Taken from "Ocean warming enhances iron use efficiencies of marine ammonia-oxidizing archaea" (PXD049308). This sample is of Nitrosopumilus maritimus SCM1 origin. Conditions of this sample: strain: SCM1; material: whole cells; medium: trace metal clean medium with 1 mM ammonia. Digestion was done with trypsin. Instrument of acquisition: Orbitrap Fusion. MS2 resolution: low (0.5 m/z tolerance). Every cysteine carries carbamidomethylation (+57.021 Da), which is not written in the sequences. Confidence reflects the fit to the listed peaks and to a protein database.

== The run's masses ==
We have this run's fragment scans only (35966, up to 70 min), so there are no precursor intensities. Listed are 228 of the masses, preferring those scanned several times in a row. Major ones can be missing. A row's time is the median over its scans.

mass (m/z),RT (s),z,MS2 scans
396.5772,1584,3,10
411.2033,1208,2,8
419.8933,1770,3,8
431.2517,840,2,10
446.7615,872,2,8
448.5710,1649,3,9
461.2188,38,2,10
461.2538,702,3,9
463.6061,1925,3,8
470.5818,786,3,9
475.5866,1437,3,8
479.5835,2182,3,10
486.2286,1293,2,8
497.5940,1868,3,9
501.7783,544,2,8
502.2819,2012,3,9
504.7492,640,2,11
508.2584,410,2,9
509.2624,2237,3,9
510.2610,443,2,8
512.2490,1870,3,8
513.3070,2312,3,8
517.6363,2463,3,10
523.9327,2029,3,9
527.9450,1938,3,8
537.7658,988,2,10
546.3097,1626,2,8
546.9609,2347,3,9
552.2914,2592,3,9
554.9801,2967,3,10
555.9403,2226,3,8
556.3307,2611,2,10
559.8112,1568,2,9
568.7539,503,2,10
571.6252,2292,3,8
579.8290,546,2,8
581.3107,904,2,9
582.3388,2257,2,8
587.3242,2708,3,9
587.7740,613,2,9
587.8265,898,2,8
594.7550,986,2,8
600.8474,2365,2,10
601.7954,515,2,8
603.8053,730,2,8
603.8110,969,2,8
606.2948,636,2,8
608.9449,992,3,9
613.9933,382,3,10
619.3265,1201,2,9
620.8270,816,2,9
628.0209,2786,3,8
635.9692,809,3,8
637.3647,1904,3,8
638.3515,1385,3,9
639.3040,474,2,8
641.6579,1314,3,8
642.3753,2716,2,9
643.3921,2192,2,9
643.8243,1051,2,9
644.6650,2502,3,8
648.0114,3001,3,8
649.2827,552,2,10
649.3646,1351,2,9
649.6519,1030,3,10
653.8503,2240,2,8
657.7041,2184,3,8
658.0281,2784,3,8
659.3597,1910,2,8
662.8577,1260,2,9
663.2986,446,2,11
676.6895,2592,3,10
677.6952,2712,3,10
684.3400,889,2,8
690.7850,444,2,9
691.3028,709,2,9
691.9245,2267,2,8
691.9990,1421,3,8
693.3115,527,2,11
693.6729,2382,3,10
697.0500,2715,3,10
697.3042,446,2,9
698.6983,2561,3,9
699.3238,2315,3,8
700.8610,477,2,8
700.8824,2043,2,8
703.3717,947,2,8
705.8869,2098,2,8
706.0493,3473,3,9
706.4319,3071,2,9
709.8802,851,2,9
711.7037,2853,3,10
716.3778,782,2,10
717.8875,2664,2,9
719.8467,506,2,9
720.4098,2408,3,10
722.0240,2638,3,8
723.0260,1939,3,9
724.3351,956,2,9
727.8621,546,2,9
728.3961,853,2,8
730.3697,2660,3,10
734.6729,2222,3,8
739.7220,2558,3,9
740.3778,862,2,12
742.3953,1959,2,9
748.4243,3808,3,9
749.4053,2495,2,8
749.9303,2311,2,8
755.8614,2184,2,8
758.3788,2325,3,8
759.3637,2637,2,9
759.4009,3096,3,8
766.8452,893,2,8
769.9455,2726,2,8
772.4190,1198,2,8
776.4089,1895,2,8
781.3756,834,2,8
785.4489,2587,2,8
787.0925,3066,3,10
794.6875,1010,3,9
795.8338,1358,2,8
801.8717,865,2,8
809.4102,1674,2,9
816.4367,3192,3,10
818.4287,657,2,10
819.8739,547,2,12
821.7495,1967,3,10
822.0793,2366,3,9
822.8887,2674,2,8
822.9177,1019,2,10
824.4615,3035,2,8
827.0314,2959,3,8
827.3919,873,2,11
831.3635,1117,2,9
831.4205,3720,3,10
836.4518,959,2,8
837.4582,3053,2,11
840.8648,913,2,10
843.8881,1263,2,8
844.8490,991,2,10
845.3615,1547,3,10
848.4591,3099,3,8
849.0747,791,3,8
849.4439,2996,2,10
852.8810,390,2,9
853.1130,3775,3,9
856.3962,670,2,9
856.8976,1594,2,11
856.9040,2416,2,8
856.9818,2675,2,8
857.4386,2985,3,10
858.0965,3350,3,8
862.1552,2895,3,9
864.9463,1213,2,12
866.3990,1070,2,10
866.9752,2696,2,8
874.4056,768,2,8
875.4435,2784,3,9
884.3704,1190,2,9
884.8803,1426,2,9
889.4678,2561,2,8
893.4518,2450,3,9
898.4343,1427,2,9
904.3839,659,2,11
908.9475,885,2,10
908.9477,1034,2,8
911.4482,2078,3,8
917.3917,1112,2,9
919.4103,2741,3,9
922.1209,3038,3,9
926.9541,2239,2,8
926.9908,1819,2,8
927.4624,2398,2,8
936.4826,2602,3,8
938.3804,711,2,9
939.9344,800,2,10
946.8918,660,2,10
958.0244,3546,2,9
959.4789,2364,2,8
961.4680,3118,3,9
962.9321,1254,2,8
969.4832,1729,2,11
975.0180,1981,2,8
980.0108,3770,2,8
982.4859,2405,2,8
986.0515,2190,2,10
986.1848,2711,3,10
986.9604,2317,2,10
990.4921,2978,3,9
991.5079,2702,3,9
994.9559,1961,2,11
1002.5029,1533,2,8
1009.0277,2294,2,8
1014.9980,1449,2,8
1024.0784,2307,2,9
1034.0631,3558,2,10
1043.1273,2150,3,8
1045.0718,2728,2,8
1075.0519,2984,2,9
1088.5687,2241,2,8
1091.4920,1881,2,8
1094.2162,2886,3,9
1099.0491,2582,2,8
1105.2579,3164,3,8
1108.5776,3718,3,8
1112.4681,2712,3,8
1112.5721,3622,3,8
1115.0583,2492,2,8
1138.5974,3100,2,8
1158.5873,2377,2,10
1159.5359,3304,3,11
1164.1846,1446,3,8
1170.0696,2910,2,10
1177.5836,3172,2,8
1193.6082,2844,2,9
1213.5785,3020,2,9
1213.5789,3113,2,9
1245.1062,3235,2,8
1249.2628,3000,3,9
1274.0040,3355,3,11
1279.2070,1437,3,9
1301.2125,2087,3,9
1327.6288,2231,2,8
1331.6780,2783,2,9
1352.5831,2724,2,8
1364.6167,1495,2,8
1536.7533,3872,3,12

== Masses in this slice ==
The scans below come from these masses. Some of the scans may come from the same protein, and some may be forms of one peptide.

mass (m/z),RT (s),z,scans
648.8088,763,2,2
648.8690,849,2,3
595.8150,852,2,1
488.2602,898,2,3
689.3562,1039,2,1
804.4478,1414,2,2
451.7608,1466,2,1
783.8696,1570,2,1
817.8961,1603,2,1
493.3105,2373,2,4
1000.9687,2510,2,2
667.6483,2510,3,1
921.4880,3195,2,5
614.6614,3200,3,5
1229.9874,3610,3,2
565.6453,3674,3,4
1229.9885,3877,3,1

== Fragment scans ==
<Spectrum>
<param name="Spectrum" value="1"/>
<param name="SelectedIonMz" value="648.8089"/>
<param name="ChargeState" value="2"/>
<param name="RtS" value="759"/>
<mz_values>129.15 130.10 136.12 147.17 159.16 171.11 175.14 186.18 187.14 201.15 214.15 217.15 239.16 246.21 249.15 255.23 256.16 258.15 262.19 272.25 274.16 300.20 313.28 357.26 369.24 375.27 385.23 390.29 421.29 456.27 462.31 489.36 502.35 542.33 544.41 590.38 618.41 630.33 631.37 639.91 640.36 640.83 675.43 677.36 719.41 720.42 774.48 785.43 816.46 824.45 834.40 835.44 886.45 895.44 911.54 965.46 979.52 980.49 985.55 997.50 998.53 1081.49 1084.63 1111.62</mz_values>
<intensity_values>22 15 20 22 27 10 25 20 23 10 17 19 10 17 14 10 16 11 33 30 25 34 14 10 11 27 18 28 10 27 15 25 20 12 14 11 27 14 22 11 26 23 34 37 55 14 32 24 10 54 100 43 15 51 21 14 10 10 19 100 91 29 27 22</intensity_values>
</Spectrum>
Fragment assignments:
y1 175.14
y3 390.29
y4 489.36
y5 618.41
y6 719.41
y7 834.40
y8 997.50
b2 187.14
b3 300.20
y7-H2O 816.46
y8-H2O 979.52
y8-NH3 980.49
a2 159.16
a3 272.25
prec-H2O 2+ 639.91
Imm-Y 136.12
y6 iso1 720.42
y7 iso1 835.44
Ranking:
1. ADIYDTEVSQR - almost certain, 99%
Source protein: histidine kinase (Nmar_0460, A9A170)

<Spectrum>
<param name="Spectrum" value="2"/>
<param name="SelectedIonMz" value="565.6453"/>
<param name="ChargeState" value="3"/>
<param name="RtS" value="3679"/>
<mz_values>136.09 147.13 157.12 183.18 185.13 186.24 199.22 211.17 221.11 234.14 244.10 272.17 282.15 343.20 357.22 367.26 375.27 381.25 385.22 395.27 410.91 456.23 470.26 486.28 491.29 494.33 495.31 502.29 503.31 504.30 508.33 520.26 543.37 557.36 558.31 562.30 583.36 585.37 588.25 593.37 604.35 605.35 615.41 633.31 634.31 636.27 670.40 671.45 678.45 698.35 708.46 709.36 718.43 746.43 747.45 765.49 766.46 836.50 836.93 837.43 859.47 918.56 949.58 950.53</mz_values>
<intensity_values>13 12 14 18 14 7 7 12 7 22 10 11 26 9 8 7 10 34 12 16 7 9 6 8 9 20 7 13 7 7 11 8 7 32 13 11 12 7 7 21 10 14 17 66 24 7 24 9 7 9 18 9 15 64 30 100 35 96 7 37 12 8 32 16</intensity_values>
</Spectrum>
Fragment assignments:
y1 147.13
y2 234.14
y3 381.25
y4 494.33
y5 593.37
y6 708.46
y7 765.49
y8 836.50
y9 949.58
b2 221.11
b5 562.30
b6 633.31
b7 746.43
b8 859.47
a6 605.35
a7 718.43
Imm-Y 136.09
y4 iso1 495.31
b6 iso1 634.31
y6 iso1 709.36
y9 iso1 950.53
Ranking:
1. YGMPIAILAGDVLFSK - almost certain, 99%
Source protein: Polyprenyl synthetase (Nmar_0312, A9A424)

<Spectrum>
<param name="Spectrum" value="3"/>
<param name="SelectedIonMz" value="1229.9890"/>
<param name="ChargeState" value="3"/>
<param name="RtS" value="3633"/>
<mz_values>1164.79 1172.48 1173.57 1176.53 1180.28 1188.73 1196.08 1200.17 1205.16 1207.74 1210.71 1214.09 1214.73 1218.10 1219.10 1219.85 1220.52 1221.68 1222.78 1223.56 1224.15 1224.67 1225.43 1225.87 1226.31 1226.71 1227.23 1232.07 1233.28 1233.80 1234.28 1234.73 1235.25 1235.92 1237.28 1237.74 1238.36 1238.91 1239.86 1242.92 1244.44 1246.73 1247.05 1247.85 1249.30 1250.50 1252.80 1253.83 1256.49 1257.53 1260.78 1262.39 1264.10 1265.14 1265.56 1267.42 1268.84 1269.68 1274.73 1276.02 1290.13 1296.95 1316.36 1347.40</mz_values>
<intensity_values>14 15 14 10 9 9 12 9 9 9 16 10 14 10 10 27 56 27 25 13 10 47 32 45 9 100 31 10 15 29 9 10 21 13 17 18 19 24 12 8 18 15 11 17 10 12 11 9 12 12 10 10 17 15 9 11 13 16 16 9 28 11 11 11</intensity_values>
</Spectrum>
Fragment assignments: none made
Ranking:
1. LIVIAEDVEPPEVVAHLPILCEEQGAAFAFVPSK - about even, 60%
Source protein: Large ribosomal subunit protein eL8 (rpl7ae, A9A2Z3), if the peptide is right

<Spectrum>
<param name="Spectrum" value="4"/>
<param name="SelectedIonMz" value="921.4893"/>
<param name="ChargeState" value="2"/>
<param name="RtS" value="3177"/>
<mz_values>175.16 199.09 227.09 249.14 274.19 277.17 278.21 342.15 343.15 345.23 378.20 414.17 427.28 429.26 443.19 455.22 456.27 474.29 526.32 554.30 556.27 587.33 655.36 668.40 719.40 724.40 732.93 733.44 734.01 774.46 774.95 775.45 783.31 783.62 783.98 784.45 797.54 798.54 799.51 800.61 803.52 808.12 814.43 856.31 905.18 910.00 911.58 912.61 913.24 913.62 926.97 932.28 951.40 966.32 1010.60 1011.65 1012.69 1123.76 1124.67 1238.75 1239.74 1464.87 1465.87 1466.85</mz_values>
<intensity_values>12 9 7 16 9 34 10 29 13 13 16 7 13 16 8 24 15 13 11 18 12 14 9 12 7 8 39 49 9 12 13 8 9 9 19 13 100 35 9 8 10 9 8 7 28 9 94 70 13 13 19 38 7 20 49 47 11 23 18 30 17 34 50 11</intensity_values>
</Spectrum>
Fragment assignments:
y1 175.16
y2 274.19
y3 345.23
y4 474.29
y5 587.33
y7 797.54
y8 911.58
y9 1010.60
y10 1123.76
y11 1238.75
y13 1464.87
y13 2+ 732.93
y14 2+ 783.62
b2 277.17
b3 378.20
b6 719.40
b7-H2O 814.43
a2 249.14
y7 iso1 798.54
y10 iso1 1124.67
y11 iso1 1239.74
Ranking:
1. FETPEDLVNPILEAVR - almost certain, 99%
Source protein: Large ribosomal subunit protein eL8 (rpl7ae, A9A2Z3)

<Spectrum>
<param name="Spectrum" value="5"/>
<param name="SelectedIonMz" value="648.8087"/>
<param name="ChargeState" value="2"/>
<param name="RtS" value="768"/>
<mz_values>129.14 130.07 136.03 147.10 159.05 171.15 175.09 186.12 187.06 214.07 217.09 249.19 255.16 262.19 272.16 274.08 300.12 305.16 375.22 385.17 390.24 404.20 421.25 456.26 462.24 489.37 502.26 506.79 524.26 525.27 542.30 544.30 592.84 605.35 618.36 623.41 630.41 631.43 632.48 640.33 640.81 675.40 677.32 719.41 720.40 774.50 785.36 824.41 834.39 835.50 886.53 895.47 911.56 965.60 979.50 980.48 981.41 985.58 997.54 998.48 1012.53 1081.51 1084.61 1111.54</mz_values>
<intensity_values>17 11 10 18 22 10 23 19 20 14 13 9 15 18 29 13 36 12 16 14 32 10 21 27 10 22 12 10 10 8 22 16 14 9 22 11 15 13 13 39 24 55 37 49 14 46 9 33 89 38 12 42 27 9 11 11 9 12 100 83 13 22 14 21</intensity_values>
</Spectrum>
The same precursor as scan 1 and at about the same time. Shared peaks include scan 1's b3, y1, y3, y4, y5, y6, y7 and y8.
Fragment assignments:
y1 175.09
y3 390.24
y4 489.37
y5 618.36
y6 719.41
y7 834.39
y8 997.54
b2 187.06
b3 300.12
y8-H2O 979.50
a2 159.05
a3 272.16
Imm-Y 136.03
y6 iso1 720.40
y7 iso1 835.50
Ranking:
1. ADIYDTEVSQR - almost certain, 99%
Source protein: histidine kinase (Nmar_0460, A9A170)

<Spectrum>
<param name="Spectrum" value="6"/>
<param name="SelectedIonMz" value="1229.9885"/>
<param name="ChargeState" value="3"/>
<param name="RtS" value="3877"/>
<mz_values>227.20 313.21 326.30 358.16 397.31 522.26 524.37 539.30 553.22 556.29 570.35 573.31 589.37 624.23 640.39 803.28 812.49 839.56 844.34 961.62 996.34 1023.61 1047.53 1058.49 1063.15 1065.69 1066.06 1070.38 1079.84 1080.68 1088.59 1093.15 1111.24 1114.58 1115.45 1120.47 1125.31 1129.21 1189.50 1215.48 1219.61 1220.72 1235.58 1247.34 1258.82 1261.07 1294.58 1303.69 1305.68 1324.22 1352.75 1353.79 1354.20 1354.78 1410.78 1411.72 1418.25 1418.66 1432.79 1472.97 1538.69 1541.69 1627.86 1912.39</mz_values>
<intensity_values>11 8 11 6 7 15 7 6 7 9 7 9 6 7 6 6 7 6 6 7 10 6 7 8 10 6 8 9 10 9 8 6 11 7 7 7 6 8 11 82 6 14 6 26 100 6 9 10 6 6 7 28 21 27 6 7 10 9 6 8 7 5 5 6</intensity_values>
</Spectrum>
Fragment assignments:
y20 2+ 1093.15
y25 2+ 1353.79
y26 2+ 1418.25
b2 227.20
b3 326.30
b10 1079.84
b12 1305.68
b18 2+ 961.62
b26 2+ 1411.72
y3-H2O 313.21
b20-H2O 2+ 1065.69
Ranking:
1. LIVIAEDVEPPEVVAHLPILCEEQGAAFAFVPSK - highly likely, 90%
Source protein: Large ribosomal subunit protein eL8 (rpl7ae, A9A2Z3)

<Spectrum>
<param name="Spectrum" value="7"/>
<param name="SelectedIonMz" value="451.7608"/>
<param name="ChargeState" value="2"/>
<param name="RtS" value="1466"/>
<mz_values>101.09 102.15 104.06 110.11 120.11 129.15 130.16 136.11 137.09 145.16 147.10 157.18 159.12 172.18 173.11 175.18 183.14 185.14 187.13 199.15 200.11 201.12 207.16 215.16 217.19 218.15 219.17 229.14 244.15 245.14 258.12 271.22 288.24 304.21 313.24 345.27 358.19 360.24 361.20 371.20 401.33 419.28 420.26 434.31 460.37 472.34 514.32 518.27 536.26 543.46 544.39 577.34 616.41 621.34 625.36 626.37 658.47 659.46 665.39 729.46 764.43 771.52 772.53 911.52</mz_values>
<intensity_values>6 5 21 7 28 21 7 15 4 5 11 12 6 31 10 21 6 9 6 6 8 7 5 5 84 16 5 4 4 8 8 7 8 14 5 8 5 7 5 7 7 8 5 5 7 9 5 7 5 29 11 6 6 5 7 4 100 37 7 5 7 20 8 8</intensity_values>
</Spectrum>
Fragment assignments:
y1 175.18
y2 288.24
y3 401.33
y4 472.34
y5 543.46
y6 658.47
y7 771.52
b2 245.14
b3 360.24
y1-H2O 157.18
y2-NH3 271.22
a2 217.19
y5 iso1 544.39
y6 iso1 659.46
y7 iso1 772.53
Ranking:
1. MIDAAILR - almost certain, 99%
Source protein: histidine kinase (Nmar_0460, A9A170)

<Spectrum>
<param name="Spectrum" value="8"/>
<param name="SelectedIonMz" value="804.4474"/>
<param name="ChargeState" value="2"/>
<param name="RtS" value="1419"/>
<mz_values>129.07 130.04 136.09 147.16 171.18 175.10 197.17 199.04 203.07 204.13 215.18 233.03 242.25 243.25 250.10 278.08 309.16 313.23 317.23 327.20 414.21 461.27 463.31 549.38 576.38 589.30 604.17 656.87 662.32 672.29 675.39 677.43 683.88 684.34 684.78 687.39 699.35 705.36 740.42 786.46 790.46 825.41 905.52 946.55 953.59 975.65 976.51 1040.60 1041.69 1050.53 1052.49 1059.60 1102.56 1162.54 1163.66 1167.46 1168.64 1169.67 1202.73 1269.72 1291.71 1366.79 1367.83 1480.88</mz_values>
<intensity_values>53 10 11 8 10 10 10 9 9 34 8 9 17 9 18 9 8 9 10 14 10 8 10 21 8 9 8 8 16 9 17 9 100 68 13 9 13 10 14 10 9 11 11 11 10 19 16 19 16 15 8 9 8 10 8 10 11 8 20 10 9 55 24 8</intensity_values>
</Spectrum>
Fragment assignments:
y1 147.16
y2 204.13
y3 317.23
y5 549.38
y6 662.32
y7 825.41
y8 953.59
y9 1040.60
y10 1168.64
y11 1269.72
y12 1366.79
y12 2+ 683.88
y13 2+ 740.42
b2 242.25
b8 946.55
b9 1059.60
b11 1291.71
y1-H2O 129.07
Imm-Y 136.09
y9 iso1 1041.69
y10 iso1 1169.67
y12 iso1 1367.83
Ranking:
1. KIPTQSQYITMIGK - almost certain, 99%
Source protein: Polyprenyl synthetase (Nmar_0312, A9A424)

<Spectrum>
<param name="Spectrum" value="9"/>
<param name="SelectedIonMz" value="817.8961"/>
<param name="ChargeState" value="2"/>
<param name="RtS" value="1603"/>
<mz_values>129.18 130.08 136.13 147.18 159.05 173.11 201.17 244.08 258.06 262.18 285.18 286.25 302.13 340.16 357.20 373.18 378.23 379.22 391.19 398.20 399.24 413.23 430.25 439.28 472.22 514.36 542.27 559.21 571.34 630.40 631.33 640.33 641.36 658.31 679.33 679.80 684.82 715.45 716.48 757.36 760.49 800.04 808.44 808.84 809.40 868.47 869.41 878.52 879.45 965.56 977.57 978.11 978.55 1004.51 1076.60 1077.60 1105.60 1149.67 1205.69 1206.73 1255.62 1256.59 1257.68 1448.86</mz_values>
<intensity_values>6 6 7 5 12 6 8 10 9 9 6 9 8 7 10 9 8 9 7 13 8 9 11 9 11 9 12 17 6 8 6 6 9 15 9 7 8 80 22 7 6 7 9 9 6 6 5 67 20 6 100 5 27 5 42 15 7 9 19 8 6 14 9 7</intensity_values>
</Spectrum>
Fragment assignments:
y2 262.18
y3 391.19
y6 715.45
y7 878.52
y8 977.57
y9 1076.60
y10 1205.69
y12 1448.86
b2 302.13
b3 430.25
b4 559.21
b5 658.31
b6 757.36
y3-H2O 373.18
b2-NH3 285.18
b3-NH3 413.23
b4-NH3 542.27
b5-H2O 640.33
b5-NH3 641.36
a5 630.40
prec-H2O 2+ 808.84
Imm-Y 136.13
y6 iso1 716.48
y7 iso1 879.45
y9 iso1 1077.60
y10 iso1 1206.73
Ranking:
1. WDQEVVYPNIESR - almost certain, 99%
Source protein: histidine kinase (Nmar_0460, A9A170)

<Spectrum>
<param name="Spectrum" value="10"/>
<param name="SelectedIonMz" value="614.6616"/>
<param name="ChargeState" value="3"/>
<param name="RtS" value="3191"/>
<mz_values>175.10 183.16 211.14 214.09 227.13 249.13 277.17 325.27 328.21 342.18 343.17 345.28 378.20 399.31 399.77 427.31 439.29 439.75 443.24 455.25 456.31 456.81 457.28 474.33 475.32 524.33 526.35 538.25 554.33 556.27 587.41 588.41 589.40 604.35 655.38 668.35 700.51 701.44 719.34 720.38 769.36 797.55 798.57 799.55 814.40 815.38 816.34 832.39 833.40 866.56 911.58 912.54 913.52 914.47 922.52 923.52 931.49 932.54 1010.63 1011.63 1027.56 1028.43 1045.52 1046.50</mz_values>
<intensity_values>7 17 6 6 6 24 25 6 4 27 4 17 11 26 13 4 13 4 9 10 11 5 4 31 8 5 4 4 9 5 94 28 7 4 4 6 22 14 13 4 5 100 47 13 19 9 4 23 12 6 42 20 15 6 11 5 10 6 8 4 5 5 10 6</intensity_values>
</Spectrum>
The same neutral mass as scan 4, in a different charge state and at about the same time. Recurring here: scan 4's b6, y1, y3, y4, y5, y7, y8 and y9.
Fragment assignments:
y1 175.10
y3 345.28
y4 474.33
y5 587.41
y6 700.51
y7 797.55
y7 2+ 399.31
y8 911.58
y9 1010.63
b2 277.17
b3 378.20
b5 604.35
b6 719.34
b7 832.39
b8 931.49
b9 1045.52
y3-NH3 328.21
b7-H2O 814.40
b9-H2O 1027.56
a2 249.13
y8 2+ or y4-H2O 456.31
y5 iso1 588.41
b6 iso1 720.38
y7 iso1 798.57
b7-H2O iso1 815.38
b7 iso1 833.40
y8 iso1 912.54
b8 iso1 932.54
y9 iso1 1011.63
b9 iso1 1046.50
Ranking:
1. FETPEDLVNPILEAVR - almost certain, 99%
Source protein: Large ribosomal subunit protein eL8 (rpl7ae, A9A2Z3)

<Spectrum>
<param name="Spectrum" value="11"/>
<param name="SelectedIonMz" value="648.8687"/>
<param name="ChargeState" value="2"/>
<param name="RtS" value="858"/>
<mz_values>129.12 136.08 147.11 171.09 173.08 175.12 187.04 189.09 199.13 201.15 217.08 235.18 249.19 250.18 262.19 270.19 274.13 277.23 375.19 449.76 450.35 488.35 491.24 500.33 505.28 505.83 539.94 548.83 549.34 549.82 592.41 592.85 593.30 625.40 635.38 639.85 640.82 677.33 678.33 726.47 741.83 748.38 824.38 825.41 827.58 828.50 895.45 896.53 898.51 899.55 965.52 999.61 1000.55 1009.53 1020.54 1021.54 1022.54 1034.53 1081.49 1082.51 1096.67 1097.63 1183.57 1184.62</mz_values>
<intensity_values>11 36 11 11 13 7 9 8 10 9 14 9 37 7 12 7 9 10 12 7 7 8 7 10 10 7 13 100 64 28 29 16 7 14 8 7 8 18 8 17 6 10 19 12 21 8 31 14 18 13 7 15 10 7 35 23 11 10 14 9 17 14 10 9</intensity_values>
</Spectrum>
Fragment assignments:
y1 175.12
y2 262.19
y3 375.19
y4 488.35
y5 625.40
y6 726.47
y7 827.58
y8 898.51
y8 2+ 449.76
y9 999.61
y9 2+ 500.33
y10 1096.67
y10 2+ 548.83
y11 1183.57
y11 2+ 592.41
b2 201.15
y9-H2O 2+ 491.24
a2 173.08
a3 270.19
prec-H2O 2+ 639.85
y7 iso1 828.50
y8 iso1 899.55
y9 iso1 1000.55
y10 iso1 1097.63
Ranking:
1. LSPTATTHLISR - almost certain, 99%
Source protein: Polyprenyl synthetase (Nmar_0312, A9A424)

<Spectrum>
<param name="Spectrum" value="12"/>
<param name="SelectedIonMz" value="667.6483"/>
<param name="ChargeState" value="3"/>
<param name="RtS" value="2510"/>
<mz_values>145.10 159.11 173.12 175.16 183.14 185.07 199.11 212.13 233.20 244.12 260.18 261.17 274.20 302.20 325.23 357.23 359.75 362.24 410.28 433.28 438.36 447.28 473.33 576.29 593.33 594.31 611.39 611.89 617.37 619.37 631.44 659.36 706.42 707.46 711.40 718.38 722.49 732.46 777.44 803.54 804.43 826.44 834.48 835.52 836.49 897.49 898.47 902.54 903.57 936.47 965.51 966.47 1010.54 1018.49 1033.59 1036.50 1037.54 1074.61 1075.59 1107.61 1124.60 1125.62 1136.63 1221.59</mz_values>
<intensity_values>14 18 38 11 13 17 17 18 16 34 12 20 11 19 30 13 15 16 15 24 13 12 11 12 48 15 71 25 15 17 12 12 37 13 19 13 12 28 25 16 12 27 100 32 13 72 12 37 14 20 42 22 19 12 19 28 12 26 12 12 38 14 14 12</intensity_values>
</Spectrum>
Fragment assignments:
y2 261.17
y3 362.24
y4 433.28
y5 593.33
y6 706.42
y7 777.44
y8 834.48
b2 173.12
b3 244.12
b4 357.23
b6 619.37
b7 718.38
y5-NH3 576.29
a2 145.10
y9 or b9 965.51
b10-H2O or y10-H2O 1018.49
y10 or b10 1036.50
y5 iso1 594.31
y6 iso1 707.46
y8 iso1 835.52
Ranking:
1. TAALFDVSCAMGAICATNK - almost certain, 99%
Source protein: Polyprenyl synthetase (Nmar_0312, A9A424)

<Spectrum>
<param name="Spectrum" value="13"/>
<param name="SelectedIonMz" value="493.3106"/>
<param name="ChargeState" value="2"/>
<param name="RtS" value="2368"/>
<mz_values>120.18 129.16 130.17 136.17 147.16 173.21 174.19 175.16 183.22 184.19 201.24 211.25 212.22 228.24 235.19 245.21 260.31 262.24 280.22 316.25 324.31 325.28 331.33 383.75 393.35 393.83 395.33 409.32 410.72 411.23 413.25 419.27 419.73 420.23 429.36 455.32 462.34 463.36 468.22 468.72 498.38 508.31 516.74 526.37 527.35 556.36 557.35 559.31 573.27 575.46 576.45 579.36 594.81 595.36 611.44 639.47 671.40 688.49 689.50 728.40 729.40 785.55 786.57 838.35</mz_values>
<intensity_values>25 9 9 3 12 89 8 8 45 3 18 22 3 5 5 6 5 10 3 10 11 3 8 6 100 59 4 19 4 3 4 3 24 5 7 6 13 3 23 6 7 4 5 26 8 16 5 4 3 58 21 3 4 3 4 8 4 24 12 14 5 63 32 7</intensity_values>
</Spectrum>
Fragment assignments:
y1 147.16
y2 260.31
y3 331.33
y4 462.34
y5 575.46
y6 688.49
y7 785.55
b2 201.24
b4 411.23
y1-H2O 129.16
y6-NH3 671.40
b2-H2O 183.22
b3-H2O 280.22
a2 173.21
y7 2+ or b4-H2O 393.35
y4 iso1 463.36
y5 iso1 576.45
y6 iso1 689.50
y7 iso1 786.57
Ranking:
1. SLPILMAIK - almost certain, 99%
Source protein: Polyprenyl synthetase (Nmar_0312, A9A424)

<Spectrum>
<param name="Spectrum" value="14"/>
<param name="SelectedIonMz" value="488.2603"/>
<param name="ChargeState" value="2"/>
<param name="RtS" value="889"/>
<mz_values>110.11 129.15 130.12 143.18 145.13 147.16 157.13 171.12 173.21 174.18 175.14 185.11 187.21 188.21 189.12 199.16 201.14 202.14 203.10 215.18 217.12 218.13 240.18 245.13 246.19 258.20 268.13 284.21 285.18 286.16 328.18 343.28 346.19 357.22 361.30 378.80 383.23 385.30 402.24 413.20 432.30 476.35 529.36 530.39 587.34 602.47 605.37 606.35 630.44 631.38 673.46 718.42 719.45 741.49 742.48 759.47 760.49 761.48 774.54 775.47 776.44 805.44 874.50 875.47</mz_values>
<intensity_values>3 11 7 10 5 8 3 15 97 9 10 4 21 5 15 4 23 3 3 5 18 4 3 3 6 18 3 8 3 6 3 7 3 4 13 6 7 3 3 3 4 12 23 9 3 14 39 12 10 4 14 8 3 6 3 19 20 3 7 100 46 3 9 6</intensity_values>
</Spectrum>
Fragment assignments:
y1 175.14
y3 361.30
y4 476.35
y5 605.37
y6 718.42
y7 775.47
b2 201.14
b3 258.20
y1-H2O 157.13
b3-H2O 240.18
a2 173.21
y5 iso1 606.35
y6 iso1 719.45
y7 iso1 776.44
Ranking:
1. SLGIEDSVR - almost certain, 99%
Source protein: Polyprenyl synthetase (Nmar_0312, A9A424)

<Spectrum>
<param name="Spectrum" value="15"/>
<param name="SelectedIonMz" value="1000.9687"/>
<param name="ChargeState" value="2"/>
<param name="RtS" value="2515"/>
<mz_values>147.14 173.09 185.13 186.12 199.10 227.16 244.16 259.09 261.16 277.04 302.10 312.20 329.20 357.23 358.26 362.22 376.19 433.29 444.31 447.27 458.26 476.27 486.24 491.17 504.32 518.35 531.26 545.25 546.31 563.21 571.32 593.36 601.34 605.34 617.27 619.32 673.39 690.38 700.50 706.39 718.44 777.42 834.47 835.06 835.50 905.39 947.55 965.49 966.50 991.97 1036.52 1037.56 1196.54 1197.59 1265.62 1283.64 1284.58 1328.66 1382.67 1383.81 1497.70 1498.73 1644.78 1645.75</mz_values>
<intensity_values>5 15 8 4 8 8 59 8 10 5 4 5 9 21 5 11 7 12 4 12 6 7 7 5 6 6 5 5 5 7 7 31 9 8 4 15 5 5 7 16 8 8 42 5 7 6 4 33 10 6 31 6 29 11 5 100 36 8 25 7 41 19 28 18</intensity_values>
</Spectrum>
The same neutral mass as scan 12, at another charge and at about the same time. Shared peaks include scan 12's b7, y2, y3, y4, y5, y6, y7 and y8.
Fragment assignments:
y1 147.14
y2 261.16
y3 362.22
y4 433.29
y5 593.36
y6 706.39
y7 777.42
y8 834.47
y9 965.49
y10 1036.52
y11 1196.54
y12 1283.64
y13 1382.67
y14 1497.70
y15 1644.78
b2 173.09
b3 244.16
b4 357.23
b5 504.32
b6 619.32
b7 718.44
y12-H2O 1265.62
b3-NH3 227.16
b5-H2O 486.24
b6-H2O 601.34
b7-H2O 700.50
a4 329.20
a5 476.27
a7 690.38
prec-H2O 2+ 991.97
b4 iso1 358.26
y9 iso1 966.50
y10 iso1 1037.56
y11 iso1 1197.59
y12 iso1 1284.58
y13 iso1 1383.81
y14 iso1 1498.73
y15 iso1 1645.75
Ranking:
1. TAALFDVSCAMGAICATNK - almost certain, 99%
Source protein: Polyprenyl synthetase (Nmar_0312, A9A424)

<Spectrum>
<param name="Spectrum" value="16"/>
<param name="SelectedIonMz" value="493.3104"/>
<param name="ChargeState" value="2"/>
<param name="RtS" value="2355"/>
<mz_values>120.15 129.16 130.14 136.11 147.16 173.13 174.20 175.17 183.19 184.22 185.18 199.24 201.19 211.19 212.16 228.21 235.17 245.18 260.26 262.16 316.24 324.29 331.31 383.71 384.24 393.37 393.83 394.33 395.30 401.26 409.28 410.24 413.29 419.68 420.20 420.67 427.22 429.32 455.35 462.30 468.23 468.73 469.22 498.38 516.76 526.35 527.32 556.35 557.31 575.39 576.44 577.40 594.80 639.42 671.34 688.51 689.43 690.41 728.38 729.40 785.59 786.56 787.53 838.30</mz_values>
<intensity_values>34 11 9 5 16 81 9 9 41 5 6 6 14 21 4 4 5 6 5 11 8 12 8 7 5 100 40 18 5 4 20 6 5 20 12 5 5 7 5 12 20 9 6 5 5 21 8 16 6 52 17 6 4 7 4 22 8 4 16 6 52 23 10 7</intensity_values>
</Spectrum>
The same precursor as scan 13 and at about the same time. Shared peaks include scan 13's b2, y1, y2, y3, y4, y5, y6 and y7.
Fragment assignments:
y1 147.16
y2 260.26
y3 331.31
y4 462.30
y5 575.39
y6 688.51
y7 785.59
y7 2+ 393.37
b2 201.19
y1-H2O 129.16
b2-H2O 183.19
a2 173.13
y5 iso1 576.44
y6 iso1 689.43
y7 iso1 786.56
Ranking:
1. SLPILMAIK - almost certain, 99%
Source protein: Polyprenyl synthetase (Nmar_0312, A9A424)

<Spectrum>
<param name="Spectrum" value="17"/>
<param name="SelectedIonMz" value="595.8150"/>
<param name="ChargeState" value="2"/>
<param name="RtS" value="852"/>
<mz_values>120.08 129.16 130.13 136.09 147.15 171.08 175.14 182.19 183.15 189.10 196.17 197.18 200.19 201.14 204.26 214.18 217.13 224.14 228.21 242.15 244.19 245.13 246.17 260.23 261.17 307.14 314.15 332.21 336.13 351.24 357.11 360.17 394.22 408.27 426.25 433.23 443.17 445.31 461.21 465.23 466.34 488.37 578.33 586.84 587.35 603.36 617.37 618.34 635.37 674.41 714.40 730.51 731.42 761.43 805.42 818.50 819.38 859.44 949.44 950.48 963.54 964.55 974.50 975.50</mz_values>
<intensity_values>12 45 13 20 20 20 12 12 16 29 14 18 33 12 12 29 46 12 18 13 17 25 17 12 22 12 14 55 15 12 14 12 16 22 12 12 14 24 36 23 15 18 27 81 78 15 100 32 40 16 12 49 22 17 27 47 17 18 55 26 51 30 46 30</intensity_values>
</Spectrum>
Fragment assignments:
y1 147.15
y2 307.14
y3 394.22
y4 465.23
y5 578.33
y6 635.37
y8 805.42
y10 963.54
b2 228.21
b5 443.17
y1-H2O 129.16
b5-NH3 426.25
a2 200.19
prec-H2O 2+ 586.84
y10 iso1 964.55
Ranking:
1. QVGTGLGLASCK - almost certain, 98%
Source protein: histidine kinase (Nmar_0460, A9A170)

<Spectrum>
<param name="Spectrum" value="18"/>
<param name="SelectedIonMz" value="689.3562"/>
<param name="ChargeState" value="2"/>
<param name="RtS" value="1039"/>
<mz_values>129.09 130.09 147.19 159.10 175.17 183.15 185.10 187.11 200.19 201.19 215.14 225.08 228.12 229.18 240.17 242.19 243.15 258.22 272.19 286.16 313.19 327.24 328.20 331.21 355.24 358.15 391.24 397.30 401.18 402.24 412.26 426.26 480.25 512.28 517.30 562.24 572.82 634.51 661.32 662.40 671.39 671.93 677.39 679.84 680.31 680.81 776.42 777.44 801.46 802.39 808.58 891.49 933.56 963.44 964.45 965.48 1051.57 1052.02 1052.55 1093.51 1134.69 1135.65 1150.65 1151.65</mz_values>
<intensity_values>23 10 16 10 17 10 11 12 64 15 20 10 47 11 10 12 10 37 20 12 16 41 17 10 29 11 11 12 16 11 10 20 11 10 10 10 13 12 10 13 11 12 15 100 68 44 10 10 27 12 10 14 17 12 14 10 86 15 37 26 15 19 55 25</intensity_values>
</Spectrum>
Fragment assignments:
y1 147.19
y7 801.46
y8 964.45
y9 1051.57
y10 1150.65
b2 228.12
b3 327.24
y1-H2O 129.09
y2-H2O 258.22
b4-NH3 397.30
a2 200.19
prec-H2O 2+ 680.31
y7 iso1 802.39
y8 iso1 965.48
y10 iso1 1151.65
Ranking:
1. NLVSYNPSQVEK - highly likely, 90%
Source protein: histidine kinase (Nmar_0460, A9A170)

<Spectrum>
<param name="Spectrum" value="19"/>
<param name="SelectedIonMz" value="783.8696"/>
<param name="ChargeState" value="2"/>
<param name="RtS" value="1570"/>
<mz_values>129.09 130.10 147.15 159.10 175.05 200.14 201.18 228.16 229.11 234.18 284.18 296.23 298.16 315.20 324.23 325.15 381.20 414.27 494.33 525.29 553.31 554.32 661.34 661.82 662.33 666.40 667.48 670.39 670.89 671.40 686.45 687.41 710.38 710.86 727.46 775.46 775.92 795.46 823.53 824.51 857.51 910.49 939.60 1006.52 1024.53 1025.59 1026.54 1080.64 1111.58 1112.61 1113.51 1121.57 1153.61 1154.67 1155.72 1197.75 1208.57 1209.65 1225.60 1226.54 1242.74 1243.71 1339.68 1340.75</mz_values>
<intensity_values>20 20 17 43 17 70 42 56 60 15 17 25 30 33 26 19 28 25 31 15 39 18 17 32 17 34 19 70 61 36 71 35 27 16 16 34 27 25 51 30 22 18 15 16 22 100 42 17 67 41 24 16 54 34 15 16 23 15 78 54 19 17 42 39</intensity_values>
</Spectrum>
Fragment assignments:
y1 147.15
y2 234.18
y3 381.20
y5 553.31
y6 666.40
y7 795.46
y8 910.49
y9 1024.53
y10 1111.58
y11 1225.60
y13 2+ 727.46
b2 229.11
y1-H2O 129.09
y9-H2O 1006.52
y11-NH3 1208.57
b3-H2O 324.23
b5-H2O 525.29
y5 iso1 554.32
y6 iso1 667.48
y10 iso1 1112.61
y11-NH3 iso1 1209.65
y11 iso1 1226.54
Ranking:
1. IDINSNDELGDFSK - almost certain, 99%
Source protein: histidine kinase (Nmar_0460, A9A170)

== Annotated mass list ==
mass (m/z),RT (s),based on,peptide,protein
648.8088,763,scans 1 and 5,ADIYDTEVSQR,histidine kinase (A9A170)
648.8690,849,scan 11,LSPTATTHLISR,Polyprenyl synthetase (A9A424)
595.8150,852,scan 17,QVGTGLGLASCK,histidine kinase (A9A170)
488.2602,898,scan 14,SLGIEDSVR,Polyprenyl synthetase (A9A424)
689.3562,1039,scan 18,NLVSYNPSQVEK,histidine kinase (A9A170)
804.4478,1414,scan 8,KIPTQSQYITMIGK,Polyprenyl synthetase (A9A424)
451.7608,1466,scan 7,MIDAAILR,histidine kinase (A9A170)
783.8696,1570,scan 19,IDINSNDELGDFSK,histidine kinase (A9A170)
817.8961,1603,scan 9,WDQEVVYPNIESR,histidine kinase (A9A170)
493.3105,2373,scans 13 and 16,SLPILMAIK,Polyprenyl synthetase (A9A424)
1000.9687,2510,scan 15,TAALFDVSCAMGAICATNK,Polyprenyl synthetase (A9A424)
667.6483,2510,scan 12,TAALFDVSCAMGAICATNK,Polyprenyl synthetase (A9A424)
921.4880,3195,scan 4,FETPEDLVNPILEAVR,rpl7ae
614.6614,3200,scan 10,FETPEDLVNPILEAVR,rpl7ae
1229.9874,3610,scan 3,LIVIAEDVEPPEVVAHLPILCEEQGAAFAFVPSK (uncertain),"rpl7ae, if the peptide is right"
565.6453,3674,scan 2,YGMPIAILAGDVLFSK,Polyprenyl synthetase (A9A424)
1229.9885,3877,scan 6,LIVIAEDVEPPEVVAHLPILCEEQGAAFAFVPSK,rpl7ae

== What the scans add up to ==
- Scans 1, 5, 7, 9, 17, 18 and 19: 6 peptides of histidine kinase (Nmar_0460, A9A170). These scans cover residues 95-106, 183-193, 245-257, 363-376, 436-443 and 562-573 of its 600 residues.
- Scans 2, 8, 11, 12, 13, 14, 15 and 16: 6 peptides of Polyprenyl synthetase (Nmar_0312, A9A424). These scans cover residues 100-115, 125-136, 159-172, 174-192, 240-248 and 281-289 of its 326 residues.
- Scans 4, 6 and 10: 2 peptides of Large ribosomal subunit protein eL8 (rpl7ae, A9A2Z3). These scans cover residues 9-24 and 50-83 of its 128 residues. Scan 3 may belong here too.